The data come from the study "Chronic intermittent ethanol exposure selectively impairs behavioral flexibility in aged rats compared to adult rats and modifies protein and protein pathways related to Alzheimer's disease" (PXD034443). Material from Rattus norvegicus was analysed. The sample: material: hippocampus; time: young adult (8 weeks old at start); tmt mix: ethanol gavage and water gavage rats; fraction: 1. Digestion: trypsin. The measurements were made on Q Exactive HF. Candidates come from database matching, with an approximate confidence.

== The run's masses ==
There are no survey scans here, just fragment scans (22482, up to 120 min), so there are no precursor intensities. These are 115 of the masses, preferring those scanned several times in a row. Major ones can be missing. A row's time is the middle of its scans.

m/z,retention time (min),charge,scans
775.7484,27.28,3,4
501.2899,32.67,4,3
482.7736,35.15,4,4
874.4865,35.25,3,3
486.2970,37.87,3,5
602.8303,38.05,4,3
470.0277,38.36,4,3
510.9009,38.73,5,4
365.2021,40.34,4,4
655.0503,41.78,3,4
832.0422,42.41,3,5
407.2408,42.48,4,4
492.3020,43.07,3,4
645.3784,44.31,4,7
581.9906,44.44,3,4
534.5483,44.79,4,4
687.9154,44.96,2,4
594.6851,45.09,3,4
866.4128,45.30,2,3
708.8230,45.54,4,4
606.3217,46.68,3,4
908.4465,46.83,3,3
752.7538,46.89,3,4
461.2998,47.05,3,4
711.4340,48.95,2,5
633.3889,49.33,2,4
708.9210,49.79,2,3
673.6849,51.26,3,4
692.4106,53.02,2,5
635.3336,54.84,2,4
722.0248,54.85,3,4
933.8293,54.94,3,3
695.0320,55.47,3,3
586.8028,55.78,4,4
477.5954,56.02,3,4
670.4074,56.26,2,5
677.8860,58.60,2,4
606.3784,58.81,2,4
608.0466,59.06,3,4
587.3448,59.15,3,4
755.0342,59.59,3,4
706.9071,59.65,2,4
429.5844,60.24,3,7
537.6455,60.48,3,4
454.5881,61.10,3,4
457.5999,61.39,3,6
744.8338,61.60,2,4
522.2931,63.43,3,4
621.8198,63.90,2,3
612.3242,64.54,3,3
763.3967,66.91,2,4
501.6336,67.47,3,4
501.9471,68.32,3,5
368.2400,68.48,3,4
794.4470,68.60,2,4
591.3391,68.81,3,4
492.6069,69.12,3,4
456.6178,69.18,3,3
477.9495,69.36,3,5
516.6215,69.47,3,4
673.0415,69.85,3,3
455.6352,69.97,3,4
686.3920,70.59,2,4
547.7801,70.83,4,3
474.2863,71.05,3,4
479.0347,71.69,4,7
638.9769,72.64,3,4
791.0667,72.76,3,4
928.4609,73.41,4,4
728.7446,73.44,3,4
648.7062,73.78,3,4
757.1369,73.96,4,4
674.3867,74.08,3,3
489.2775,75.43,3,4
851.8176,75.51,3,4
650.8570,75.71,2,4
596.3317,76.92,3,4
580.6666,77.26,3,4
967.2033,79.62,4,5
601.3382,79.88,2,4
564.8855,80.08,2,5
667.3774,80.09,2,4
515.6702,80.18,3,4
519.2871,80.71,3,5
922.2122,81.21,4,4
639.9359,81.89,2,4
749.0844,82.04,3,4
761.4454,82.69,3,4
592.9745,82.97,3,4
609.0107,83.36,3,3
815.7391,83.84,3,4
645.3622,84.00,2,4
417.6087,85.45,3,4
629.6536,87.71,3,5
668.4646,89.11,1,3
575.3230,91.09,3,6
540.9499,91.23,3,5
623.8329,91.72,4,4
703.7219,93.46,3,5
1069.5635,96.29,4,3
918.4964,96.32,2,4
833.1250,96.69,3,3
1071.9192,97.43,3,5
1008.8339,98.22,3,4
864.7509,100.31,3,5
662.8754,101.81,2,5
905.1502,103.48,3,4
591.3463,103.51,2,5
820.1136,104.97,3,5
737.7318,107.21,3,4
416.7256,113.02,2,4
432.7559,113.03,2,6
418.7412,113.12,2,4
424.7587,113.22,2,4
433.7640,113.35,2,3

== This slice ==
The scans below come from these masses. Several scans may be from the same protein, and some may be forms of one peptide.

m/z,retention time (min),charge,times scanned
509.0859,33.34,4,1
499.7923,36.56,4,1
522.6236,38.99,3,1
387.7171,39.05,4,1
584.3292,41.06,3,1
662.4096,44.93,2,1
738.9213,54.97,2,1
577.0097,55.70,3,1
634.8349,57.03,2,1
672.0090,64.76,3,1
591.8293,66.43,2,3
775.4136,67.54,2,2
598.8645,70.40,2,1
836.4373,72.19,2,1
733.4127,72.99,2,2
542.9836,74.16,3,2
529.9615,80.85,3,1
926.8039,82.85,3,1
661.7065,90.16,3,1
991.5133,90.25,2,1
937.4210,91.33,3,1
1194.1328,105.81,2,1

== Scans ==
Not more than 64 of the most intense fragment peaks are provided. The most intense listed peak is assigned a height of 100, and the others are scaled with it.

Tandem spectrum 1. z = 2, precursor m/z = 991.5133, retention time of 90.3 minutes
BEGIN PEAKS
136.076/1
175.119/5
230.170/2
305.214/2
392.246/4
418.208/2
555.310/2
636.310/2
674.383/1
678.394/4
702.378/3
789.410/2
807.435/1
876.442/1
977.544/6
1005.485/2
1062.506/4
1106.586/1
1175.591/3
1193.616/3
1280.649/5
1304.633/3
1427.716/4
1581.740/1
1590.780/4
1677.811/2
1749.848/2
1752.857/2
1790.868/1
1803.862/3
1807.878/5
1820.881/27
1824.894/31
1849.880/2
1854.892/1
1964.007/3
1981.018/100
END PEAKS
Fragment ions: 175.12 = y1; 678.39 = y5; 807.44 = y6; 977.54 = y8; 1106.59 = y9; 1193.62 = y10; 1280.65 = y11; 1427.72 = y12; 1590.78 = y13; 392.25 = b1; 555.31 = b2; 702.38 = b3; 789.41 = b4; 876.44 = b5; 1005.49 = b6; 1062.51 = b7; 1175.59 = b8; 1304.63 = b9; 1581.74 = b11; 1677.81 = b12-NH3; 1790.87 = b13-NH3; 674.38 = a3; 136.08 = imm. Y; 305.21 = cleaved tag
Interpretation: [TMTpro]-SYFSSEGIEYNIIR (almost certain)

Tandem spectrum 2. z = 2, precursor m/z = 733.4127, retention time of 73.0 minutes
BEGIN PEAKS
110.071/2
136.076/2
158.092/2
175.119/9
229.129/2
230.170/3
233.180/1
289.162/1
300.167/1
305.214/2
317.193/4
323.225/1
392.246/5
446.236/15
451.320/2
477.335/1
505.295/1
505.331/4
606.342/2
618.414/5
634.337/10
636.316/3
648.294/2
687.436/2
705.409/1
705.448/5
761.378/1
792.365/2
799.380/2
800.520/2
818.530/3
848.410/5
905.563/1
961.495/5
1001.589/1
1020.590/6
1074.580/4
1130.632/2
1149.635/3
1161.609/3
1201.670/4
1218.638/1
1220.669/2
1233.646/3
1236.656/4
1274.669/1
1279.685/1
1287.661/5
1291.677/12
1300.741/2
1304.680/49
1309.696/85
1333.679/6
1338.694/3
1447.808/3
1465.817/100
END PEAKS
Fragment ions: 175.12 = y1; 317.19 = y3; 446.24 = y4; 648.29 = y6; 761.38 = y7; 848.41 = y8; 961.50 = y9; 1074.58 = y10; 392.25 = b1; 505.33 = b2; 618.41 = b3; 705.45 = b4; 818.53 = b5; 905.56 = b6; 1020.59 = b7; 1149.64 = b8; 1220.67 = b9; 158.09 = y1-NH3; 229.13 = y2-NH3; 300.17 = y3-NH3; 687.44 = b4-H2O; 800.52 = b5-H2O; 477.34 = a2; 1465.82 = precursor; 305.21 = cleaved tag
Interpretation: [TMTpro]-SILSISDEAAR (almost certain)

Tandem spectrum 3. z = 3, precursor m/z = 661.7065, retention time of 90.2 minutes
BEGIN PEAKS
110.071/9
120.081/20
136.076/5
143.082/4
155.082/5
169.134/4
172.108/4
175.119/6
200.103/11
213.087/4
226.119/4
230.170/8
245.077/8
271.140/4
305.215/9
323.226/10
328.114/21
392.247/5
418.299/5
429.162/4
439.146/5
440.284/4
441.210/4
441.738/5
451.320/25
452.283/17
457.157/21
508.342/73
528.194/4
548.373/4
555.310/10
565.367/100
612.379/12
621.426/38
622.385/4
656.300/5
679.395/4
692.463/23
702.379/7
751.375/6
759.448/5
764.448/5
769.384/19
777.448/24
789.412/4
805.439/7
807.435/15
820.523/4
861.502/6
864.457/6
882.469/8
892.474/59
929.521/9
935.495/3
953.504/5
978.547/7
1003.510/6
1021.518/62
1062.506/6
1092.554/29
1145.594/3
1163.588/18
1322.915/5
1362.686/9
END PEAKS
Fragment ions: 451.32 = y1; 508.34 = y2; 621.43 = y3; 692.46 = y4; 820.52 = y5; 452.28 = b1; 565.37 = b2; 777.45 = b4; 892.47 = b5; 1021.52 = b6; 1092.55 = b7; 1163.59 = b8; 1362.69 = b10; 1003.51 = b6-H2O; 143.08 = int(AA); 172.11 = int(AQ-CO); 200.10 = int(AQ); 213.09 = int(PD); 245.08 = int(DE); 271.14 = int(AAQ); 328.11 = int(PDD); 457.16 = int(PDDE); 528.19 = int(PDDEA); 120.08 = imm. F; 305.22 = cleaved tag
Interpretation: [TMTpro]-FLPDDEAAQALGK[TMTpro] (almost certain)

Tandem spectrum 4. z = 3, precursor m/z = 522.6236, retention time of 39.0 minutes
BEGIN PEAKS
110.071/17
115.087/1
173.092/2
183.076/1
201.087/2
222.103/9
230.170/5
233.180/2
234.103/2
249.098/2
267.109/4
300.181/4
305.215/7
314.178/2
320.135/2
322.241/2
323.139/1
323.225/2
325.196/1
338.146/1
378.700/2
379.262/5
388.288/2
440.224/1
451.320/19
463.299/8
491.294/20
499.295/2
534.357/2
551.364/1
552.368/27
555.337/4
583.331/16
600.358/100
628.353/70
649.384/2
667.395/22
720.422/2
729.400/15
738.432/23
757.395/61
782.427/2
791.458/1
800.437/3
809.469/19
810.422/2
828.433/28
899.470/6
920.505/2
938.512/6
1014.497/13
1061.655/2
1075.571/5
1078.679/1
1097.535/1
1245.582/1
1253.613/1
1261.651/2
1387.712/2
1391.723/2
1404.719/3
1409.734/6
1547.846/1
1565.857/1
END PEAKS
Fragment ions: 451.32 = y1; 552.37 = y2; 667.40 = y3; 738.43 = y4; 809.47 = y5; 938.51 = y6; 1075.57 = y7; 491.29 = b1; 628.35 = b2; 757.40 = b3; 828.43 = b4; 899.47 = b5; 1014.50 = b6; 534.36 = y2-H2O; 649.38 = y3-H2O; 325.20 = y3-H2O++; 720.42 = y4-H2O; 791.46 = y5-H2O; 920.51 = y6-H2O; 810.42 = b4-H2O; 1097.54 = b7-H2O; 463.30 = a1; 600.36 = a2; 729.40 = a3; 800.44 = a4; 1565.86 = precursor; 173.09 = int(EA-CO); 183.08 = int(EA-H2O); 201.09 = int(EA); 249.10 = int(HE-H2O); 267.11 = int(HE); 320.14 = int(HEA-H2O); 338.15 = int(HEA); 110.07 = imm. H; 305.22 = cleaved tag
Interpretation: [TMTpro]-WHEAADTK[TMTpro] (almost certain)

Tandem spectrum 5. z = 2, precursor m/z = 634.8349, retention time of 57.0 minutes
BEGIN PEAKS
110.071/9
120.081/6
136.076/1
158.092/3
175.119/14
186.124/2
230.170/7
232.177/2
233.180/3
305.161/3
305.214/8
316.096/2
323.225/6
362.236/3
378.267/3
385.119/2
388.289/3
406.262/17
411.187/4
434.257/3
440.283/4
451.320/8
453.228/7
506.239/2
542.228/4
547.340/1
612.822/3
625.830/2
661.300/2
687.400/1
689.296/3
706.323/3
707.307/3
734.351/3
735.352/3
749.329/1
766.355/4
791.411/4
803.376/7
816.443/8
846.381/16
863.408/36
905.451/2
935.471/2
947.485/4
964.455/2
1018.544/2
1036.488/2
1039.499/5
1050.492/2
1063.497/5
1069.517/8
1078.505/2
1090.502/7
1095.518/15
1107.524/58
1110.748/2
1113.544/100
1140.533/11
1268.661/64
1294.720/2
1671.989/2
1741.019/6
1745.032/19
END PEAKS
Fragment ions: 175.12 = y1; 453.23 = y3; 766.36 = y6; 863.41 = y7; 406.26 = b1; 687.40 = b4; 816.44 = b5; 947.49 = b6; 158.09 = y1-NH3; 305.16 = y2-NH3; 749.33 = y6-NH3; 846.38 = y7-NH3; 378.27 = a1; 625.83 = precursor-H2O++; 1268.66 = precursor; 411.19 = int(PPSE); 542.23 = int(PPSEM); 689.30 = int(PPSEMF); 120.08 = imm. F; 305.21 = cleaved tag
Interpretation: [TMTpro]-TPPSEMFR (almost certain)

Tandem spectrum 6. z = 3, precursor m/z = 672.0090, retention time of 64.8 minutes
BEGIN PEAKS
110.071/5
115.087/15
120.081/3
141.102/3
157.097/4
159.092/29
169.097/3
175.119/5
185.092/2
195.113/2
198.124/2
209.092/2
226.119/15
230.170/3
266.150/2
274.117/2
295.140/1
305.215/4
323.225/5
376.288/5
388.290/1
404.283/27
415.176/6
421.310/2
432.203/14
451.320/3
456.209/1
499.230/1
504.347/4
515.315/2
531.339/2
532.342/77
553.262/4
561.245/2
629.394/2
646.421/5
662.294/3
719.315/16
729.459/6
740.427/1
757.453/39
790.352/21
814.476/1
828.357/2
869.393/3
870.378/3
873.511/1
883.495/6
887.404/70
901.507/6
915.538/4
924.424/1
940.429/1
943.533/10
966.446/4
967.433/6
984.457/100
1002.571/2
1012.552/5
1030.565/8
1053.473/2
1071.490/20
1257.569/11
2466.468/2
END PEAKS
Fragment ions: 175.12 = y1; 432.20 = y3; 561.25 = y4; 662.29 = y5; 719.32 = y6; 790.35 = y7; 887.40 = y8; 984.46 = y9; 1071.49 = y10; 1257.57 = y11; 404.28 = b1; 532.34 = b2; 629.39 = b3; 757.45 = b4; 943.53 = b5; 1030.57 = b6; 415.18 = y3-NH3; 869.39 = y8-H2O; 870.38 = y8-NH3; 966.45 = y9-H2O; 967.43 = y9-NH3; 1053.47 = y10-H2O; 515.32 = b2-NH3; 740.43 = b4-NH3; 1012.55 = b6-H2O; 376.29 = a1; 504.35 = a2; 729.46 = a4; 915.54 = a5; 1002.57 = a6; 141.10 = int(PA-CO); 157.10 = int(SP-CO); 169.10 = int(PA); 185.09 = int(SP); 195.11 = int(PP); 198.12 = int(QP-CO); 226.12 = int(QP); 266.15 = int(PPA); 274.12 = int(WS); 456.21 = int(PAGTE); 499.23 = int(PQWS); 553.26 = int(PPAGTE); 159.09 = imm. W; 305.22 = cleaved tag
Interpretation: [TMTpro]-VQPQWSPPAGTEPC[Carbamidomethyl]R (almost certain)

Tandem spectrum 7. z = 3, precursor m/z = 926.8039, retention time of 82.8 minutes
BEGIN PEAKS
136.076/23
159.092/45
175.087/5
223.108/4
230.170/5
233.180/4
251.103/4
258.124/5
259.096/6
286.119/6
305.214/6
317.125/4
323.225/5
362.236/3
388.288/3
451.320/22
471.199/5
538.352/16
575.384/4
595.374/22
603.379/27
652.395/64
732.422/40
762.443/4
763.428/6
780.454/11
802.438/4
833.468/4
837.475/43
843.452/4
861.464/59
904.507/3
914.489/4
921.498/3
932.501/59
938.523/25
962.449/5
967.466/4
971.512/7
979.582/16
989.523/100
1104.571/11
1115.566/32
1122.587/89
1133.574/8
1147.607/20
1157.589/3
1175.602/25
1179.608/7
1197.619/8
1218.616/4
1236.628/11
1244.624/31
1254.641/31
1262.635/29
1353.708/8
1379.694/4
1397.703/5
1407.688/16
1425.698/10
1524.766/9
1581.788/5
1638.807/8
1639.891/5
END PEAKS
Fragment ions: 451.32 = y1; 538.35 = y2; 595.37 = y3; 652.40 = y4; 780.45 = y5; 837.48 = y6; 938.52 = y7; 1197.62 = y9; 1254.64 = y10; 1353.71 = y11; 362.24 = b1; 603.38 = b3; 732.42 = b4; 861.46 = b5; 932.50 = b6; 989.52 = b7; 1175.60 = b8; 1262.64 = b9; 1425.70 = b10; 1524.77 = b11; 1581.79 = b12; 1638.81 = b13; 762.44 = y5-H2O; 763.43 = y5-NH3; 921.50 = y7-NH3; 1122.59 = y8-H2O; 1179.61 = y9-H2O; 1236.63 = y10-H2O; 843.45 = b5-H2O; 914.49 = b6-H2O; 971.51 = b7-H2O; 1157.59 = b8-H2O; 1244.62 = b9-H2O; 1407.69 = b10-H2O; 575.38 = a3; 833.47 = a5; 904.51 = a6; 1147.61 = a8; 1397.70 = a10; 223.11 = int(SY-CO); 251.10 = int(SY); 317.13 = int(GGW[Oxidation]); 136.08 = imm. Y; 159.09 = imm. W; 305.21 = cleaved tag
Interpretation: [TMTpro]-GQIEEAGWSYVGGW[Oxidation]TGQGGSK[TMTpro] (highly likely)

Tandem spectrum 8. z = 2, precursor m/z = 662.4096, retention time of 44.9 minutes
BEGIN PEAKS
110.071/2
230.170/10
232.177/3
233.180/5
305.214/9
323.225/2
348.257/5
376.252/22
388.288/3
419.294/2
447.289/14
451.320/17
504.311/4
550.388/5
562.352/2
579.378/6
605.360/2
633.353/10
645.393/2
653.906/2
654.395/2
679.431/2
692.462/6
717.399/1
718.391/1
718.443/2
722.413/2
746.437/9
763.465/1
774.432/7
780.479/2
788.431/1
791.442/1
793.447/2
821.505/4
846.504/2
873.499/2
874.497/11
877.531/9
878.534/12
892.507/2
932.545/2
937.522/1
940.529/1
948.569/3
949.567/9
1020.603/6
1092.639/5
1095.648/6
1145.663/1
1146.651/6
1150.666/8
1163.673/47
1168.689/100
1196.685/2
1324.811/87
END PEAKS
Fragment ions: 451.32 = y1; 550.39 = y2; 679.43 = y3; 780.48 = y4; 877.53 = y5; 948.57 = y6; 376.25 = b1; 447.29 = b2; 645.39 = b4; 774.43 = b5; 873.50 = b6; 348.26 = a1; 419.29 = a2; 746.44 = a5; 305.21 = cleaved tag
Interpretation: [TMTpro]-AAPTEVK[TMTpro] (almost certain)

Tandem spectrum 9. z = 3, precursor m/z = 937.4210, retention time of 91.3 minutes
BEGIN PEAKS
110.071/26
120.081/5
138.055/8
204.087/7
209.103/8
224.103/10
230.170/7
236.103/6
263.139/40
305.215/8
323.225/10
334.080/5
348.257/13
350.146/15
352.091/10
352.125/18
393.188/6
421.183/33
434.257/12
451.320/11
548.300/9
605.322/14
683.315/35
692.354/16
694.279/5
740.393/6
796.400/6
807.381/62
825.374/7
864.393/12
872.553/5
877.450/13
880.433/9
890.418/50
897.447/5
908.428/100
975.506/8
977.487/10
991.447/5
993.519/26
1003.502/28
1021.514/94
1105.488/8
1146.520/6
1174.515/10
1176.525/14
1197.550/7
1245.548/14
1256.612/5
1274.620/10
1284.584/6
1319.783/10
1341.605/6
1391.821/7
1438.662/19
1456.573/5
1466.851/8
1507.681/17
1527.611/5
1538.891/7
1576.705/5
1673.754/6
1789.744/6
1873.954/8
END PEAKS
Fragment ions: 263.14 = y2; 683.32 = y6; 796.40 = y7; 897.45 = y8; 1197.55 = y11; 1284.58 = y12; 1341.61 = y13; 1438.66 = y14; 1789.74 = y17; 434.26 = b1; 548.30 = b2; 605.32 = b3; 692.35 = b4; 807.38 = b5; 908.43 = b6; 1021.51 = b7; 1507.68 = y15-H3PO4; 890.42 = b6-H2O; 1003.50 = b7-H2O; 1274.62 = b10-H3PO4; 880.43 = a6; 993.52 = a7; 209.10 = int(HA); 334.08 = int(PSS[Phospho]-H2O); 350.15 = int(PDH); 352.09 = int(PSS[Phospho]); 421.18 = int(PDHA); 110.07 = imm. H; 120.08 = imm. F; 305.22 = cleaved tag
Interpretation: [TMTpro]-ENGSDTLPSS[Phospho]PGSGDQTLPDHAPF (more likely than not); else [TMTpro]-ENGSDTLPS[Phospho]SPGSGDQTLPDHAPF (less likely)
Localization is not certain.

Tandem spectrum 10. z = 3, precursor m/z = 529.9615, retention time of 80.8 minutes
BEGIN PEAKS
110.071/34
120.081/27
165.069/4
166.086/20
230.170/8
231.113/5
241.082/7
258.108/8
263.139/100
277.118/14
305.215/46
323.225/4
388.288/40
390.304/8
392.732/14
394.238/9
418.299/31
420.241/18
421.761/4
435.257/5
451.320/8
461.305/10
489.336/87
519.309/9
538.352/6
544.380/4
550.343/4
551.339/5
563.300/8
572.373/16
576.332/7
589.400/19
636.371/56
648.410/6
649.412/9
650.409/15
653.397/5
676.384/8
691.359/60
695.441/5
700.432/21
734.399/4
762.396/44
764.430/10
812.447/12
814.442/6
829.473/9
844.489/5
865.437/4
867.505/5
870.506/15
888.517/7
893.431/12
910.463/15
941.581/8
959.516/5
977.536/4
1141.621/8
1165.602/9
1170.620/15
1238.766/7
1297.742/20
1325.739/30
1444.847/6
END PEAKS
Fragment ions: 166.09 = y1; 263.14 = y2; 695.44 = y3; 420.24 = b1; 519.31 = b2; 576.33 = b3; 691.36 = b4; 762.40 = b5; 893.43 = b6; 1325.74 = b7; 734.40 = a5; 865.44 = a6; 1297.74 = a7; 120.08 = imm. F; 305.22 = cleaved tag
Interpretation: [TMTpro]-DVGDAMK[TMTpro]PF (almost certain)

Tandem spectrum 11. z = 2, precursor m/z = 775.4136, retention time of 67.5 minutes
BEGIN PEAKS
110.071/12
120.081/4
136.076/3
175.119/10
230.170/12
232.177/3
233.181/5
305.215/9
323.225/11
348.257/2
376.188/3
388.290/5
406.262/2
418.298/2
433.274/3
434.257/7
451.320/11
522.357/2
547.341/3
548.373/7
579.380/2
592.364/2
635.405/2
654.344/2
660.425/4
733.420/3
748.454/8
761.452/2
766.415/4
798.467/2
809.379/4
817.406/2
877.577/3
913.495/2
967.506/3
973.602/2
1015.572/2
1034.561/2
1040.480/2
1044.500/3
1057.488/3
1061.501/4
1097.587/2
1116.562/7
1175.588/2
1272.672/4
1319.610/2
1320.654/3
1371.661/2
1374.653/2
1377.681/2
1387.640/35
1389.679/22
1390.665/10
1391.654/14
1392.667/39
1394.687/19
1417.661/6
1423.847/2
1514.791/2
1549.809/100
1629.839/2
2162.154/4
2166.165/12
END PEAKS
Fragment ions: 175.12 = y1; 733.42 = y7; 1116.56 = y10; 434.26 = b1; 654.34 = b3; 817.41 = b4; 1175.59 = b8; 1044.50 = b7-H2O; 406.26 = a1; 766.42 = precursor-H2O++; 1549.81 = precursor; 136.08 = imm. Y; 305.22 = cleaved tag
Interpretation: [TMTpro]-EGYYSTGLLSR (highly likely)

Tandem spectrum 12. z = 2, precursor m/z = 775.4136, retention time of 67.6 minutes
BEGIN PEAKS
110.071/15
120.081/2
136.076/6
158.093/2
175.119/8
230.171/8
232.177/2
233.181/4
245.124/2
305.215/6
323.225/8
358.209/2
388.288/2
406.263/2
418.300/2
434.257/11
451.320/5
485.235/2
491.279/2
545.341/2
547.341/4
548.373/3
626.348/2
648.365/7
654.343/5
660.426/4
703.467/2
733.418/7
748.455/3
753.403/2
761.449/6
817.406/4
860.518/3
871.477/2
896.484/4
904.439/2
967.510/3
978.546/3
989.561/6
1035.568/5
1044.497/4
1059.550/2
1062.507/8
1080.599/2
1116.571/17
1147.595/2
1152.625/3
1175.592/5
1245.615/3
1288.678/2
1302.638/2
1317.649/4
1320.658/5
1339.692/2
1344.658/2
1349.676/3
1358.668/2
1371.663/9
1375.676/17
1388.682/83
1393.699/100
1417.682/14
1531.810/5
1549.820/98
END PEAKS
The same precursor as scan 11 and at about the same time. Shared peaks include that scan's b1, b3, b4, b8, y1, y7 and y10.
Fragment ions: 175.12 = y1; 545.34 = y5; 733.42 = y7; 896.48 = y8; 1059.55 = y9; 1116.57 = y10; 434.26 = b1; 491.28 = b2; 654.34 = b3; 817.41 = b4; 904.44 = b5; 1062.51 = b7; 1175.59 = b8; 1288.68 = b9; 158.09 = y1-NH3; 245.12 = y2-NH3; 358.21 = y3-NH3; 1044.50 = b7-H2O; 406.26 = a1; 626.35 = a3; 1147.60 = a8; 1549.82 = precursor; 136.08 = imm. Y; 305.22 = cleaved tag
Interpretation: [TMTpro]-EGYYSTGLLSR (almost certain)

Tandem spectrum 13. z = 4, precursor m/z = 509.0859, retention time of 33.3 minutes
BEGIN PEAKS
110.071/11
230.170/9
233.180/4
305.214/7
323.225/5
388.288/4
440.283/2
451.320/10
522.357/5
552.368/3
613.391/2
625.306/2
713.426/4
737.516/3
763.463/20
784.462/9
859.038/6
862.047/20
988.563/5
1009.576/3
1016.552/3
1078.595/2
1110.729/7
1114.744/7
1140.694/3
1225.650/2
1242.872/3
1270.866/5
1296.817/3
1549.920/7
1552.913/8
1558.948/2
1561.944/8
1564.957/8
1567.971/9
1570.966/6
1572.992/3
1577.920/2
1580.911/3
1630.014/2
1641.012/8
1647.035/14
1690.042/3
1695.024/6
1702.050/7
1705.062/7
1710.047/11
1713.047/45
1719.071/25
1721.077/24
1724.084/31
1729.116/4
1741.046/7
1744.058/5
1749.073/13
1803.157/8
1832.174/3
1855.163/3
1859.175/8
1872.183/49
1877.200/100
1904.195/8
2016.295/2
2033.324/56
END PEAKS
Fragment ions: 451.32 = y1; 552.37 = y2; 763.46 = y4; 1296.82 = y6; 737.52 = b1; 1270.87 = b3; 1242.87 = a3; 2033.32 = precursor; 305.21 = cleaved tag
Interpretation: [TMTpro]-K[TMTpro]TK[TMTpro]PNTK[TMTpro] (highly likely)

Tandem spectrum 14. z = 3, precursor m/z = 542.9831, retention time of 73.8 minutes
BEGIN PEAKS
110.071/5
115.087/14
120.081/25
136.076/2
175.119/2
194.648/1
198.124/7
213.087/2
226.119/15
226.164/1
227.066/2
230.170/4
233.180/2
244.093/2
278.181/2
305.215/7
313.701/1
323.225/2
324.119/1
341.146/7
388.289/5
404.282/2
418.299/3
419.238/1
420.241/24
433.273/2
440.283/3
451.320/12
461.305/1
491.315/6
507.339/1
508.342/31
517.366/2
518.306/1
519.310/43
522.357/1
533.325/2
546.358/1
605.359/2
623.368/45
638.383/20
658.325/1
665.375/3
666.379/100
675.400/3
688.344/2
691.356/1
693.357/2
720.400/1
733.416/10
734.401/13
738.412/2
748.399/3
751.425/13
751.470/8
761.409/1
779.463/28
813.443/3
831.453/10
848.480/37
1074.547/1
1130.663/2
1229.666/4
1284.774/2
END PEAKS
Fragment ions: 451.32 = y1; 226.16 = y1++; 508.34 = y2; 623.37 = y3; 751.43 = y4; 848.48 = y5; 420.24 = b1; 519.31 = b2; 666.38 = b3; 779.46 = b4; 605.36 = y3-H2O; 733.42 = y4-H2O; 734.40 = y4-NH3; 831.45 = y5-NH3; 491.32 = a2; 638.38 = a3; 751.47 = a4; 198.12 = int(PQ-CO); 226.12 = int(PQ); 244.09 = int(QD); 341.15 = int(PQD); 120.08 = imm. F; 305.22 = cleaved tag
Interpretation: [TMTpro]-DVFIPQDGK[TMTpro] (almost certain)

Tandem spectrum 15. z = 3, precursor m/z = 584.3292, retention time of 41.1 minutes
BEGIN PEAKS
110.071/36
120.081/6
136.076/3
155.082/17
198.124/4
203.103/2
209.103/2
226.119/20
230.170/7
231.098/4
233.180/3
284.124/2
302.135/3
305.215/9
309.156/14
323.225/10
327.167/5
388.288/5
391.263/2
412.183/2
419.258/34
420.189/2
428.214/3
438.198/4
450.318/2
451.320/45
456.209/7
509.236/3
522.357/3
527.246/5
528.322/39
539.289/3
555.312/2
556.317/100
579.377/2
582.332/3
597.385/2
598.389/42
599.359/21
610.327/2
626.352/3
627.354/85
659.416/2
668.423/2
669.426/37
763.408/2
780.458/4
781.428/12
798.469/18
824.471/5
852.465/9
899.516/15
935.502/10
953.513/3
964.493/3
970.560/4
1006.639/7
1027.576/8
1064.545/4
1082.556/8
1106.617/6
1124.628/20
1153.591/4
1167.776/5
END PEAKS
Fragment ions: 451.32 = y1; 598.39 = y2; 669.43 = y3; 798.47 = y4; 899.52 = y5; 970.56 = y6; 1027.58 = y7; 1124.63 = y8; 419.26 = b1; 556.32 = b2; 627.35 = b3; 781.43 = b5; 852.47 = b6; 953.51 = b7; 1082.56 = b8; 1153.59 = b9; 780.46 = y4-H2O; 1106.62 = y8-H2O; 539.29 = b2-NH3; 610.33 = b3-NH3; 935.50 = b7-H2O; 1064.55 = b8-H2O; 391.26 = a1; 528.32 = a2; 599.36 = a3; 824.47 = a6; 155.08 = int(PG); 203.10 = int(TE-CO); 209.10 = int(HA); 226.12 = int(APG); 231.10 = int(TE); 284.12 = int(ATE-H2O); 302.14 = int(ATE); 327.17 = int(PGAT); 456.21 = int(PGATE); 527.25 = int(PGATEA); 110.07 = imm. H; 120.08 = imm. F; 305.22 = cleaved tag
Interpretation: [TMTpro]-NHAPGATEAFK[TMTpro] (almost certain)

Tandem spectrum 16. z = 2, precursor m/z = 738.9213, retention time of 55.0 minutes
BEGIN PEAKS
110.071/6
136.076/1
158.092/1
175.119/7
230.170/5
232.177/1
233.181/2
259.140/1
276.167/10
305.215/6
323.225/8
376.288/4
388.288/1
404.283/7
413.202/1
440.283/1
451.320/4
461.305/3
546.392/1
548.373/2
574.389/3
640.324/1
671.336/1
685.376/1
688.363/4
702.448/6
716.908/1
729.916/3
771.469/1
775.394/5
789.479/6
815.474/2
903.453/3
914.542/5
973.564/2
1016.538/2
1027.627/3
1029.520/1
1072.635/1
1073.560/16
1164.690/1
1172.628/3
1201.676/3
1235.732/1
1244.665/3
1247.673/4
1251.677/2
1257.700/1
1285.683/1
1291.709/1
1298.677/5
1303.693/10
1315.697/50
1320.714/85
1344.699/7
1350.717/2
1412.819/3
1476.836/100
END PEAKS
Fragment ions: 175.12 = y1; 276.17 = y2; 688.36 = y6; 775.39 = y7; 903.45 = y8; 1016.54 = y9; 1073.56 = y10; 404.28 = b1; 461.31 = b2; 574.39 = b3; 702.45 = b4; 789.48 = b5; 973.56 = b7; 1072.64 = b8; 1201.68 = b9; 158.09 = y1-NH3; 259.14 = y2-NH3; 671.34 = y6-NH3; 771.47 = b5-H2O; 376.29 = a1; 546.39 = a3; 729.92 = precursor-H2O++; 1476.84 = precursor; 413.20 = int(PSVE); 305.22 = cleaved tag
Interpretation: [TMTpro]-VGLQSPSVETR (almost certain)

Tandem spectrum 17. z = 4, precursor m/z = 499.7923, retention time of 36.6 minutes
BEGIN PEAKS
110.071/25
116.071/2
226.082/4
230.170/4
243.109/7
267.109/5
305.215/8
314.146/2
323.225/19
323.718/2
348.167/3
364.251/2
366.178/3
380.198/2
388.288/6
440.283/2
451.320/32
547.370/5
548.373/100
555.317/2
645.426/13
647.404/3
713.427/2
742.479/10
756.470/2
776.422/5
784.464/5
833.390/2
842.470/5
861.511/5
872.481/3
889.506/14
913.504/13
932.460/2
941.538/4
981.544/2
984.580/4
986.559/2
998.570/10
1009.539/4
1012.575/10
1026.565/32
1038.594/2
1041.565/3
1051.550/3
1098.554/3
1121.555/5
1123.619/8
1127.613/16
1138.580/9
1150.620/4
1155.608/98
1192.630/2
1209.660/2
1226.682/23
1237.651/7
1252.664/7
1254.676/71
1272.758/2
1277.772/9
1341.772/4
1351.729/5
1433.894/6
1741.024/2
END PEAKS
Fragment ions: 451.32 = y1; 548.37 = y2; 645.43 = y3; 742.48 = y4; 776.42 = b5; 889.51 = b6; 1026.57 = b7; 1155.61 = b8; 1254.68 = b9; 1351.73 = b10; 872.48 = b6-NH3; 1009.54 = b7-NH3; 1138.58 = b8-NH3; 1237.65 = b9-NH3; 861.51 = a6; 998.57 = a7; 1127.61 = a8; 1226.68 = a9; 267.11 = int(HE); 348.17 = int(HEV-H2O); 366.18 = int(HEV); 110.07 = imm. H; 305.22 = cleaved tag
Interpretation: [TMTpro]-NQASAIHEVPPPK[TMTpro] (almost certain)

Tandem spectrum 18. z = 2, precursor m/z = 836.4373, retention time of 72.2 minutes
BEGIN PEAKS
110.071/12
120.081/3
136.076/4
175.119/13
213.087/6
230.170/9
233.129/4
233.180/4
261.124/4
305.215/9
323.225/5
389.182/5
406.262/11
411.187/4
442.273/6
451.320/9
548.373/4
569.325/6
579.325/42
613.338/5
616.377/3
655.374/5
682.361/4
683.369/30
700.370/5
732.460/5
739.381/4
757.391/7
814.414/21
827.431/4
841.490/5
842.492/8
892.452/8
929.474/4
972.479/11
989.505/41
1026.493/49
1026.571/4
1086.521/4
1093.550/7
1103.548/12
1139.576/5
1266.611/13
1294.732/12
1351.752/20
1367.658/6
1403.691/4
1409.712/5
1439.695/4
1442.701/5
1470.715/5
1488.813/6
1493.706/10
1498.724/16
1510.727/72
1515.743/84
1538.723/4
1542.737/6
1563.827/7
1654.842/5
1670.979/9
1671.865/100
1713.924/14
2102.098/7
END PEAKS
Fragment ions: 175.12 = y1; 579.33 = y5; 892.45 = y8; 989.51 = y9; 1103.55 = y10; 1266.61 = y11; 406.26 = b1; 569.33 = b2; 683.37 = b3; 1093.55 = b7; 972.48 = y9-NH3; 1086.52 = y10-NH3; 655.37 = a3; 827.43 = precursor-H2O++; 1671.87 = precursor; 411.19 = int(PPTD); 120.08 = imm. F; 136.08 = imm. Y; 305.22 = cleaved tag
Interpretation: [TMTpro]-TYNPPTDFSGLR (almost certain)

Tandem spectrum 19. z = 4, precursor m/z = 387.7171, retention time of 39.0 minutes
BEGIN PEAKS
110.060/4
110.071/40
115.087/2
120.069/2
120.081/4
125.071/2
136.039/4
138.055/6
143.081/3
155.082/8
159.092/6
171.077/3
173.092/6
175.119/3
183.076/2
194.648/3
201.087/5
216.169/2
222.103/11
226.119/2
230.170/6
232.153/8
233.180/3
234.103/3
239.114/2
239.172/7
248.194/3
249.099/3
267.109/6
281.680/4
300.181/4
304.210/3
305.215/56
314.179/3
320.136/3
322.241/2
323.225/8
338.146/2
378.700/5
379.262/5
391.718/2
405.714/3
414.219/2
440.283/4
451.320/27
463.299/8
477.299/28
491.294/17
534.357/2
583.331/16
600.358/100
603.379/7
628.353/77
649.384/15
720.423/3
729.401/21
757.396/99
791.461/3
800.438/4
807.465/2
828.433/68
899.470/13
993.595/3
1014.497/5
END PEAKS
Relative to scan 4, the neutral mass is about 18.01 Da lighter. Shared peaks include scan 4's b1, b2, b3, b4, b5, b6 and y1. Moved by the same mass: scan 4's y2 to 534.36, y3 to 649.38, y4 to 720.42, y5 to 791.46.
Fragment ions: 451.32 = y1; 534.36 = y2; 649.38 = y3; 720.42 = y4; 791.46 = y5; 491.29 = b1; 628.35 = b2; 757.40 = b3; 828.43 = b4; 899.47 = b5; 1014.50 = b6; 405.71 = b4-H2O++; 463.30 = a1; 600.36 = a2; 729.40 = a3; 800.44 = a4; 115.09 = int(AA-CO); 143.08 = int(AA); 173.09 = int(EA-CO); 183.08 = int(EA-H2O); 201.09 = int(EA); 239.11 = int(HE-CO); 249.10 = int(HE-H2O); 267.11 = int(HE); 320.14 = int(HEA-H2O); 338.15 = int(HEA); 110.07 = imm. H; 159.09 = imm. W; 305.22 = cleaved tag
Interpretation: [TMTpro]-WHEAADT[Dehydrated]K[TMTpro] (highly likely)

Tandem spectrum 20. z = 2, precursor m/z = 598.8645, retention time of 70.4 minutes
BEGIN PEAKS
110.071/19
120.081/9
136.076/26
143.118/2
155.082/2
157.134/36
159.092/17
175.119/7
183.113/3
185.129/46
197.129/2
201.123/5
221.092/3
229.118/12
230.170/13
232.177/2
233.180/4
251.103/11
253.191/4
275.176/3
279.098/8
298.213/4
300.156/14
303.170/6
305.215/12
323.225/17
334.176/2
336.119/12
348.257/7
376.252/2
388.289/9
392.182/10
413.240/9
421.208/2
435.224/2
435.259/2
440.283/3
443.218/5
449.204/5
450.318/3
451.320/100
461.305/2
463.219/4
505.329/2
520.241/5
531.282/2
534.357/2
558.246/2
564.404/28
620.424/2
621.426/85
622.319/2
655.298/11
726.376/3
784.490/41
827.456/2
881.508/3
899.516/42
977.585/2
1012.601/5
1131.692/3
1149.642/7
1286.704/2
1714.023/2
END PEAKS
Fragment ions: 451.32 = y1; 564.40 = y2; 621.43 = y3; 784.49 = y4; 899.52 = y5; 1012.60 = y6; 185.13 = b2; 298.21 = b3; 413.24 = b4; 881.51 = y5-H2O; 157.13 = a2; 201.12 = int(LD-CO); 221.09 = int(YG); 229.12 = int(LD); 251.10 = int(DY-CO); 279.10 = int(DY); 300.16 = int(ALD); 334.18 = int(YGI); 336.12 = int(DYG); 392.18 = int(LDY); 449.20 = int(LDYG); 463.22 = int(ALDY); 136.08 = imm. Y; 305.22 = cleaved tag
Interpretation: LALDYGIK[TMTpro] (about even); else LAIDYGIK[TMTpro] (about even)
Leucine and isoleucine cannot be told apart here.

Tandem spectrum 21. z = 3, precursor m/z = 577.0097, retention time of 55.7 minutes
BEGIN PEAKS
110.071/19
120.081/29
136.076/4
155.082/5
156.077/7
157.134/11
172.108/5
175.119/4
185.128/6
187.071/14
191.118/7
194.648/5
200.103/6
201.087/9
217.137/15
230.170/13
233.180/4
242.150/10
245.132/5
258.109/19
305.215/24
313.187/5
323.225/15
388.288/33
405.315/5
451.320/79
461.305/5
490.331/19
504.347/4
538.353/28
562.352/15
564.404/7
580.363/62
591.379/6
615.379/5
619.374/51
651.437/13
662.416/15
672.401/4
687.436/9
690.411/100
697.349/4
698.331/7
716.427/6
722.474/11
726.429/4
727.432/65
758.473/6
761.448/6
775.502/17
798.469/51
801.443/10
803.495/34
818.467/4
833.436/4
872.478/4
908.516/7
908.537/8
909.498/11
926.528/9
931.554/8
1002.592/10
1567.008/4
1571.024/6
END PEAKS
Fragment ions: 451.32 = y1; 580.36 = y2; 727.43 = y3; 798.47 = y4; 926.53 = y5; 490.33 = b2; 619.37 = b3; 690.41 = b4; 803.50 = b5; 931.55 = b6; 1002.59 = b7; 562.35 = y2-H2O; 908.52 = y5-H2O; 909.50 = y5-NH3; 672.40 = b4-H2O; 405.32 = a1; 591.38 = a3; 662.42 = a4; 775.50 = a5; 157.13 = int(AL-CO); 172.11 = int(QA-CO); 185.13 = int(AL); 187.07 = int(GE); 200.10 = int(QA); 201.09 = int(EA); 242.15 = int(LQ); 258.11 = int(GEA); 313.19 = int(ALQ); 120.08 = imm. F; 305.22 = cleaved tag
Interpretation: K[TMTpro]GEALQAFEK[TMTpro] (almost certain)

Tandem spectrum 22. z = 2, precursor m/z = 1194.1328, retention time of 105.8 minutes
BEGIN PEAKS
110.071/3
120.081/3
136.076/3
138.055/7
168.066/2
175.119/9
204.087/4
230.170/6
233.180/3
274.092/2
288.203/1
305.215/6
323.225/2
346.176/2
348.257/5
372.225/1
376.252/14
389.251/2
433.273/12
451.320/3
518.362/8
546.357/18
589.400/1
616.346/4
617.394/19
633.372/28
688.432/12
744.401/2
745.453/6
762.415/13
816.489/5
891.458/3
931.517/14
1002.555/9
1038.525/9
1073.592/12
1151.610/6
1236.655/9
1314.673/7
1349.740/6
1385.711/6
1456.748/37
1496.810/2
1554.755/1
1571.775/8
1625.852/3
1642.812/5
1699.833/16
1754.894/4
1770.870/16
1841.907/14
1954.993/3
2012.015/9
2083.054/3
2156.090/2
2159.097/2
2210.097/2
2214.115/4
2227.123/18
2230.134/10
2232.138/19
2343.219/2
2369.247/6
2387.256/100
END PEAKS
Fragment ions: 175.12 = y1; 288.20 = y2; 389.25 = y3; 633.37 = y5; 762.42 = y6; 891.46 = y7; 1038.53 = y8; 1151.61 = y9; 1314.67 = y10; 1385.71 = y11; 1456.75 = y12; 1571.78 = y13; 1642.81 = y14; 1699.83 = y15; 1770.87 = y16; 1841.91 = y17; 1954.99 = y18; 2012.02 = y19; 376.25 = b1; 433.27 = b2; 546.36 = b3; 617.39 = b4; 688.43 = b5; 745.45 = b6; 816.49 = b7; 931.52 = b8; 1002.56 = b9; 1073.59 = b10; 1236.66 = b11; 1349.74 = b12; 1496.81 = b13; 1625.85 = b14; 1754.89 = b15; 372.23 = y3-NH3; 616.35 = y5-NH3; 744.40 = y6-H2O; 1554.76 = y13-NH3; 348.26 = a1; 518.36 = a3; 589.40 = a4; 2387.26 = precursor; 346.18 = int(PFT); 120.08 = imm. F; 136.08 = imm. Y; 305.22 = cleaved tag
Interpretation: [TMTpro]-AGLAAGADAAYIFEEPFTIR (almost certain)

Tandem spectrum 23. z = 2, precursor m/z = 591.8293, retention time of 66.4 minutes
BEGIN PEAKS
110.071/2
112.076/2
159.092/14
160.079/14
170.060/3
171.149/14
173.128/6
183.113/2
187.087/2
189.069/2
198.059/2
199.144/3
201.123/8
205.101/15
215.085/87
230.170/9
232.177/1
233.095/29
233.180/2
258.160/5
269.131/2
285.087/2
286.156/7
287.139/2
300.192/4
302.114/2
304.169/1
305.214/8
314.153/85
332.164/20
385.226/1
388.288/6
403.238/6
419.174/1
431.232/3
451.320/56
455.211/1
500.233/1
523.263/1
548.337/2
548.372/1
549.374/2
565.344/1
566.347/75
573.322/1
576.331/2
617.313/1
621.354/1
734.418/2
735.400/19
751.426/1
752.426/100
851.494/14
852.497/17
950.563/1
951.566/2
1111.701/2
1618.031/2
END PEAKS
Fragment ions: 451.32 = y1; 566.35 = y2; 752.43 = y3; 851.49 = y4; 950.56 = y5; 233.10 = b2; 332.16 = b3; 431.23 = b4; 617.31 = b5; 548.34 = y2-H2O; 734.42 = y3-H2O; 735.40 = y3-NH3; 215.09 = b2-H2O; 314.15 = b3-H2O; 205.10 = a2; 304.17 = a3; 403.24 = a4; 171.15 = int(VV-CO); 173.13 = int(TV-CO); 183.11 = int(TV-H2O); 199.14 = int(VV); 201.12 = int(TV); 258.16 = int(VW-CO); 286.16 = int(VW); 300.19 = int(TVV); 302.11 = int(WD); 385.23 = int(VVW); 159.09 = imm. W; 305.21 = cleaved tag
Interpretation: MTVVWDK[TMTpro] (almost certain)

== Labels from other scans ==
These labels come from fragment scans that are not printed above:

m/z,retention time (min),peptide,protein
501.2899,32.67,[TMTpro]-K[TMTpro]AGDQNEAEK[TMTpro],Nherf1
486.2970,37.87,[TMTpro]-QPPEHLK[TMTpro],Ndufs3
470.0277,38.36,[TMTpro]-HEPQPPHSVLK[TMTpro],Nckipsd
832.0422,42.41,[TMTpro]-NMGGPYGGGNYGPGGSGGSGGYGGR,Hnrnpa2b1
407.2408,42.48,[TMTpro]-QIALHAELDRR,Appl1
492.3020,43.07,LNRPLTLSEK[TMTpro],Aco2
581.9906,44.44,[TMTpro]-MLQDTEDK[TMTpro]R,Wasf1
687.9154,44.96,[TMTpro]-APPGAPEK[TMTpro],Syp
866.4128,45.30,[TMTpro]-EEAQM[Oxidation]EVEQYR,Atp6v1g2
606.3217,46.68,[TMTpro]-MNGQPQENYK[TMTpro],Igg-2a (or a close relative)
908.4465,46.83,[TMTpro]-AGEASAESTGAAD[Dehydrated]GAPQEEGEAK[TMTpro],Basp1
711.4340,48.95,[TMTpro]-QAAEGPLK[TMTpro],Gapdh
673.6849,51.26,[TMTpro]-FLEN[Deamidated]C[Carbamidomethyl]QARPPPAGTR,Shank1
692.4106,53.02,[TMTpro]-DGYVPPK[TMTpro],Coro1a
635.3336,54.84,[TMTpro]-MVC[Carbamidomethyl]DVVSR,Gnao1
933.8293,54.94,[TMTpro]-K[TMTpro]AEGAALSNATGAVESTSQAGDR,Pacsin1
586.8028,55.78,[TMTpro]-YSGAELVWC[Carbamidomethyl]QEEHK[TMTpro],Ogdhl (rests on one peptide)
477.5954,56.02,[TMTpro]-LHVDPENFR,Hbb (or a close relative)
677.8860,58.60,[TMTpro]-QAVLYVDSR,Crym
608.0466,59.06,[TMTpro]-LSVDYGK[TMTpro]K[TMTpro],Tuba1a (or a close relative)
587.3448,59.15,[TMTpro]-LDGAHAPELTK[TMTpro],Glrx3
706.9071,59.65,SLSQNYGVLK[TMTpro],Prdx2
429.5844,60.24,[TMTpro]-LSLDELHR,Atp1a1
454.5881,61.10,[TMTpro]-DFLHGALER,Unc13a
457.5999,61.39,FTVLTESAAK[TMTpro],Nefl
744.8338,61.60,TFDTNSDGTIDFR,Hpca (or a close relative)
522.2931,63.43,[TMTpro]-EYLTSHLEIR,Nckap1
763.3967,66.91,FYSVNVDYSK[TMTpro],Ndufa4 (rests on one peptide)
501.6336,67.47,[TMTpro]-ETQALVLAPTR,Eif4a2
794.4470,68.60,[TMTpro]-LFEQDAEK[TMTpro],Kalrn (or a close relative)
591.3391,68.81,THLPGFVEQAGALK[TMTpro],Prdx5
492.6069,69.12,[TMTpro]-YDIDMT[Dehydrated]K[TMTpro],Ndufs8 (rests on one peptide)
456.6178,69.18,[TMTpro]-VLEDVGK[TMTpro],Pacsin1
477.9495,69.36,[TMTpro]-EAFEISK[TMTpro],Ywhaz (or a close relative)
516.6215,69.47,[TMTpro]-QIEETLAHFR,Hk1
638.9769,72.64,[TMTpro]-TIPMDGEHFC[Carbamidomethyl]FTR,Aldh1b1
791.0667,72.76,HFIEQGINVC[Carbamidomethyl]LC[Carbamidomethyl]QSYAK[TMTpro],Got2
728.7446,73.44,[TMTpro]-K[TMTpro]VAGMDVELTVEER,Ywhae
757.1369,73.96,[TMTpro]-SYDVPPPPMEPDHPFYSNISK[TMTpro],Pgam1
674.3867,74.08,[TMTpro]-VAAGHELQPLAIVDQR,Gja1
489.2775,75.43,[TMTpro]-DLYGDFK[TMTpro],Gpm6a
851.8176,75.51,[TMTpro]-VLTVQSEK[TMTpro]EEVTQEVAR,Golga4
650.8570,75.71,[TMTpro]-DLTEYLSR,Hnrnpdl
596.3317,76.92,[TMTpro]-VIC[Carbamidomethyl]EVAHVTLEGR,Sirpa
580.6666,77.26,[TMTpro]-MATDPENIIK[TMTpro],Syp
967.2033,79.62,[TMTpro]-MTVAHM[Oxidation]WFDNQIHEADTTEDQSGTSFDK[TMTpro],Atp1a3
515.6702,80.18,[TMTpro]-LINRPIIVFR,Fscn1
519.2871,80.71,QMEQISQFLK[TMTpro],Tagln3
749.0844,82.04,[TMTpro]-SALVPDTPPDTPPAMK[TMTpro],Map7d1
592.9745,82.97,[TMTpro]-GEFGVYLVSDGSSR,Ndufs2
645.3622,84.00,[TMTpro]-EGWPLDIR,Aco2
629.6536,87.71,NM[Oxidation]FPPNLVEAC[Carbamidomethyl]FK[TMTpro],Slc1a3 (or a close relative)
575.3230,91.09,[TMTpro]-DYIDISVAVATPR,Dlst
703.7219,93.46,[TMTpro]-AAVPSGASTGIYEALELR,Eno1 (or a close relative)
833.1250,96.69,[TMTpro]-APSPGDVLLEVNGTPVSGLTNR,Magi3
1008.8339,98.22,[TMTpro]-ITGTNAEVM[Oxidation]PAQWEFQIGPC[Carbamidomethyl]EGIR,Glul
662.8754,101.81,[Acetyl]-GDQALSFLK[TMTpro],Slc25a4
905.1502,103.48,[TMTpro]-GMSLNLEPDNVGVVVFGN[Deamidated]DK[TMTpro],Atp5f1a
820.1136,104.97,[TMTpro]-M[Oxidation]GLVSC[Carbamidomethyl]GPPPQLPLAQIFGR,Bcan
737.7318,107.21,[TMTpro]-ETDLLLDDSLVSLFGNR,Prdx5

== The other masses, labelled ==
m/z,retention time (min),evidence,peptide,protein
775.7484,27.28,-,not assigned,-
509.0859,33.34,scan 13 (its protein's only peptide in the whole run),[TMTpro]-K[TMTpro]TK[TMTpro]PNTK[TMTpro],Smarcb1 (rests on one peptide)
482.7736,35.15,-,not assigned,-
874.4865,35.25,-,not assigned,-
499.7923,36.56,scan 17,[TMTpro]-NQASAIHEVPPPK[TMTpro],Cul9
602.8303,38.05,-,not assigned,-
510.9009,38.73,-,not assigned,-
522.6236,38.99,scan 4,[TMTpro]-WHEAADTK[TMTpro],Crmp1
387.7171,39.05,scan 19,[TMTpro]-WHEAADT[Dehydrated]K[TMTpro],Crmp1
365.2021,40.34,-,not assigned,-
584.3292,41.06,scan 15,[TMTpro]-NHAPGATEAFK[TMTpro],Dnajb12
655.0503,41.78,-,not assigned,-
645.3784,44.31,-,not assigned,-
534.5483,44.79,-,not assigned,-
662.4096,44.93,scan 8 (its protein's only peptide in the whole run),[TMTpro]-AAPTEVK[TMTpro],Nfasc (or a close relative) (rests on one peptide)
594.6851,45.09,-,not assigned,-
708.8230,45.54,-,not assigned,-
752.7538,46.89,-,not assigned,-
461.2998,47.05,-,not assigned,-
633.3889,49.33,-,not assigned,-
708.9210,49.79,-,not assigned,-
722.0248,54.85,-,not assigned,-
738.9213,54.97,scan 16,[TMTpro]-VGLQSPSVETR,Cul9
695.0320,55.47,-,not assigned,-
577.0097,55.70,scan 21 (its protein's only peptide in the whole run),K[TMTpro]GEALQAFEK[TMTpro],Map9 (rests on one peptide)
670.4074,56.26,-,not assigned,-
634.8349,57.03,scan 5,[TMTpro]-TPPSEMFR,Cars1
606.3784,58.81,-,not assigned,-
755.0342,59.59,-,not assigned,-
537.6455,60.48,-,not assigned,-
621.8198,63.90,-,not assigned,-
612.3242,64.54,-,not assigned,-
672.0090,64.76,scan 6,[TMTpro]-VQPQWSPPAGTEPC[Carbamidomethyl]R,Cars1
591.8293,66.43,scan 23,MTVVWDK[TMTpro],Crmp1
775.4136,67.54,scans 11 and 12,[TMTpro]-EGYYSTGLLSR,Csmd2
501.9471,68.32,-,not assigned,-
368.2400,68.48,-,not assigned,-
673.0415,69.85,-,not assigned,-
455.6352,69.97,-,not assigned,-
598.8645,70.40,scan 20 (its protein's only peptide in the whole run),LALDYGIK[TMTpro] (I or L uncertain),Rab8a (or a close relative) (rests on one peptide)
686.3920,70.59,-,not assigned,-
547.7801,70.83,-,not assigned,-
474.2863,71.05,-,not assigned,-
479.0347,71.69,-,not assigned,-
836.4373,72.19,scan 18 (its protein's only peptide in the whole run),[TMTpro]-TYNPPTDFSGLR,Zfyve1 (rests on one peptide)
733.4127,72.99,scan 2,[TMTpro]-SILSISDEAAR,Cars1
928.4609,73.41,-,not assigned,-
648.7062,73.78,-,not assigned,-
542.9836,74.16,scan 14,[TMTpro]-DVFIPQDGK[TMTpro],Cars1
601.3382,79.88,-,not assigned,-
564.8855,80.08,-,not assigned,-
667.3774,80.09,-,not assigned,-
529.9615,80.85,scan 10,[TMTpro]-DVGDAMK[TMTpro]PF,Cars1
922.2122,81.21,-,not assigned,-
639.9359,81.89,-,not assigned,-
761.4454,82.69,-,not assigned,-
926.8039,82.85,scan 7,[TMTpro]-GQIEEAGWSYVGGW[Oxidation]TGQGGSK[TMTpro],Pfkm
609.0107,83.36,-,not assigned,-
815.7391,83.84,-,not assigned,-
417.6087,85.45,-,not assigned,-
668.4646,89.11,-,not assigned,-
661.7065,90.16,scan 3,[TMTpro]-FLPDDEAAQALGK[TMTpro],Cul9
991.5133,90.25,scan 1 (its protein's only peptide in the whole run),[TMTpro]-SYFSSEGIEYNIIR,Gba1 (rests on one peptide)
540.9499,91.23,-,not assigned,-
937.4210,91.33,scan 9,[TMTpro]-ENGSDTLPSS[Phospho]PGSGDQTLPDHAPF (site uncertain),Tpd52l2
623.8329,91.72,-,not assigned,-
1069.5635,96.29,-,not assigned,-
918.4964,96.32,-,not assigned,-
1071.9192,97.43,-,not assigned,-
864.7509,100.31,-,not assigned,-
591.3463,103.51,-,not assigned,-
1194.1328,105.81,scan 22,[TMTpro]-AGLAAGADAAYIFEEPFTIR,Pfkm
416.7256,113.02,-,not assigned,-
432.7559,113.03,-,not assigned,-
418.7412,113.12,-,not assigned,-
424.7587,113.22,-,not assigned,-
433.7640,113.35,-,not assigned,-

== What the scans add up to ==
- Scans 2, 5, 6, 10 and 14: 5 peptides of Cysteine--tRNA ligase, cytoplasmic (Cars1, A6HYC6). These scans cover residues 14-24, 97-111, 123-131, 211-219 and 768-775 of its 831 residues.
- Scans 3, 16 and 17: 3 peptides of Cullin-9 (Cul9, A0A0G2K652). These scans cover residues 1349-1361, 2336-2348 and 2453-2463 of its 2541 residues.
- Scans 4, 19 and 23: 2 peptides of Dihydropyrimidinase-related protein 1 (Crmp1, Q62950). These scans cover residues 123-130 and 362-368 of its 572 residues.
- Scans 7 and 22: 2 peptides of ATP-dependent 6-phosphofructokinase (Pfkm, A0A0G2KBC7). These scans cover residues 517-537 and 655-674 of its 851 residues.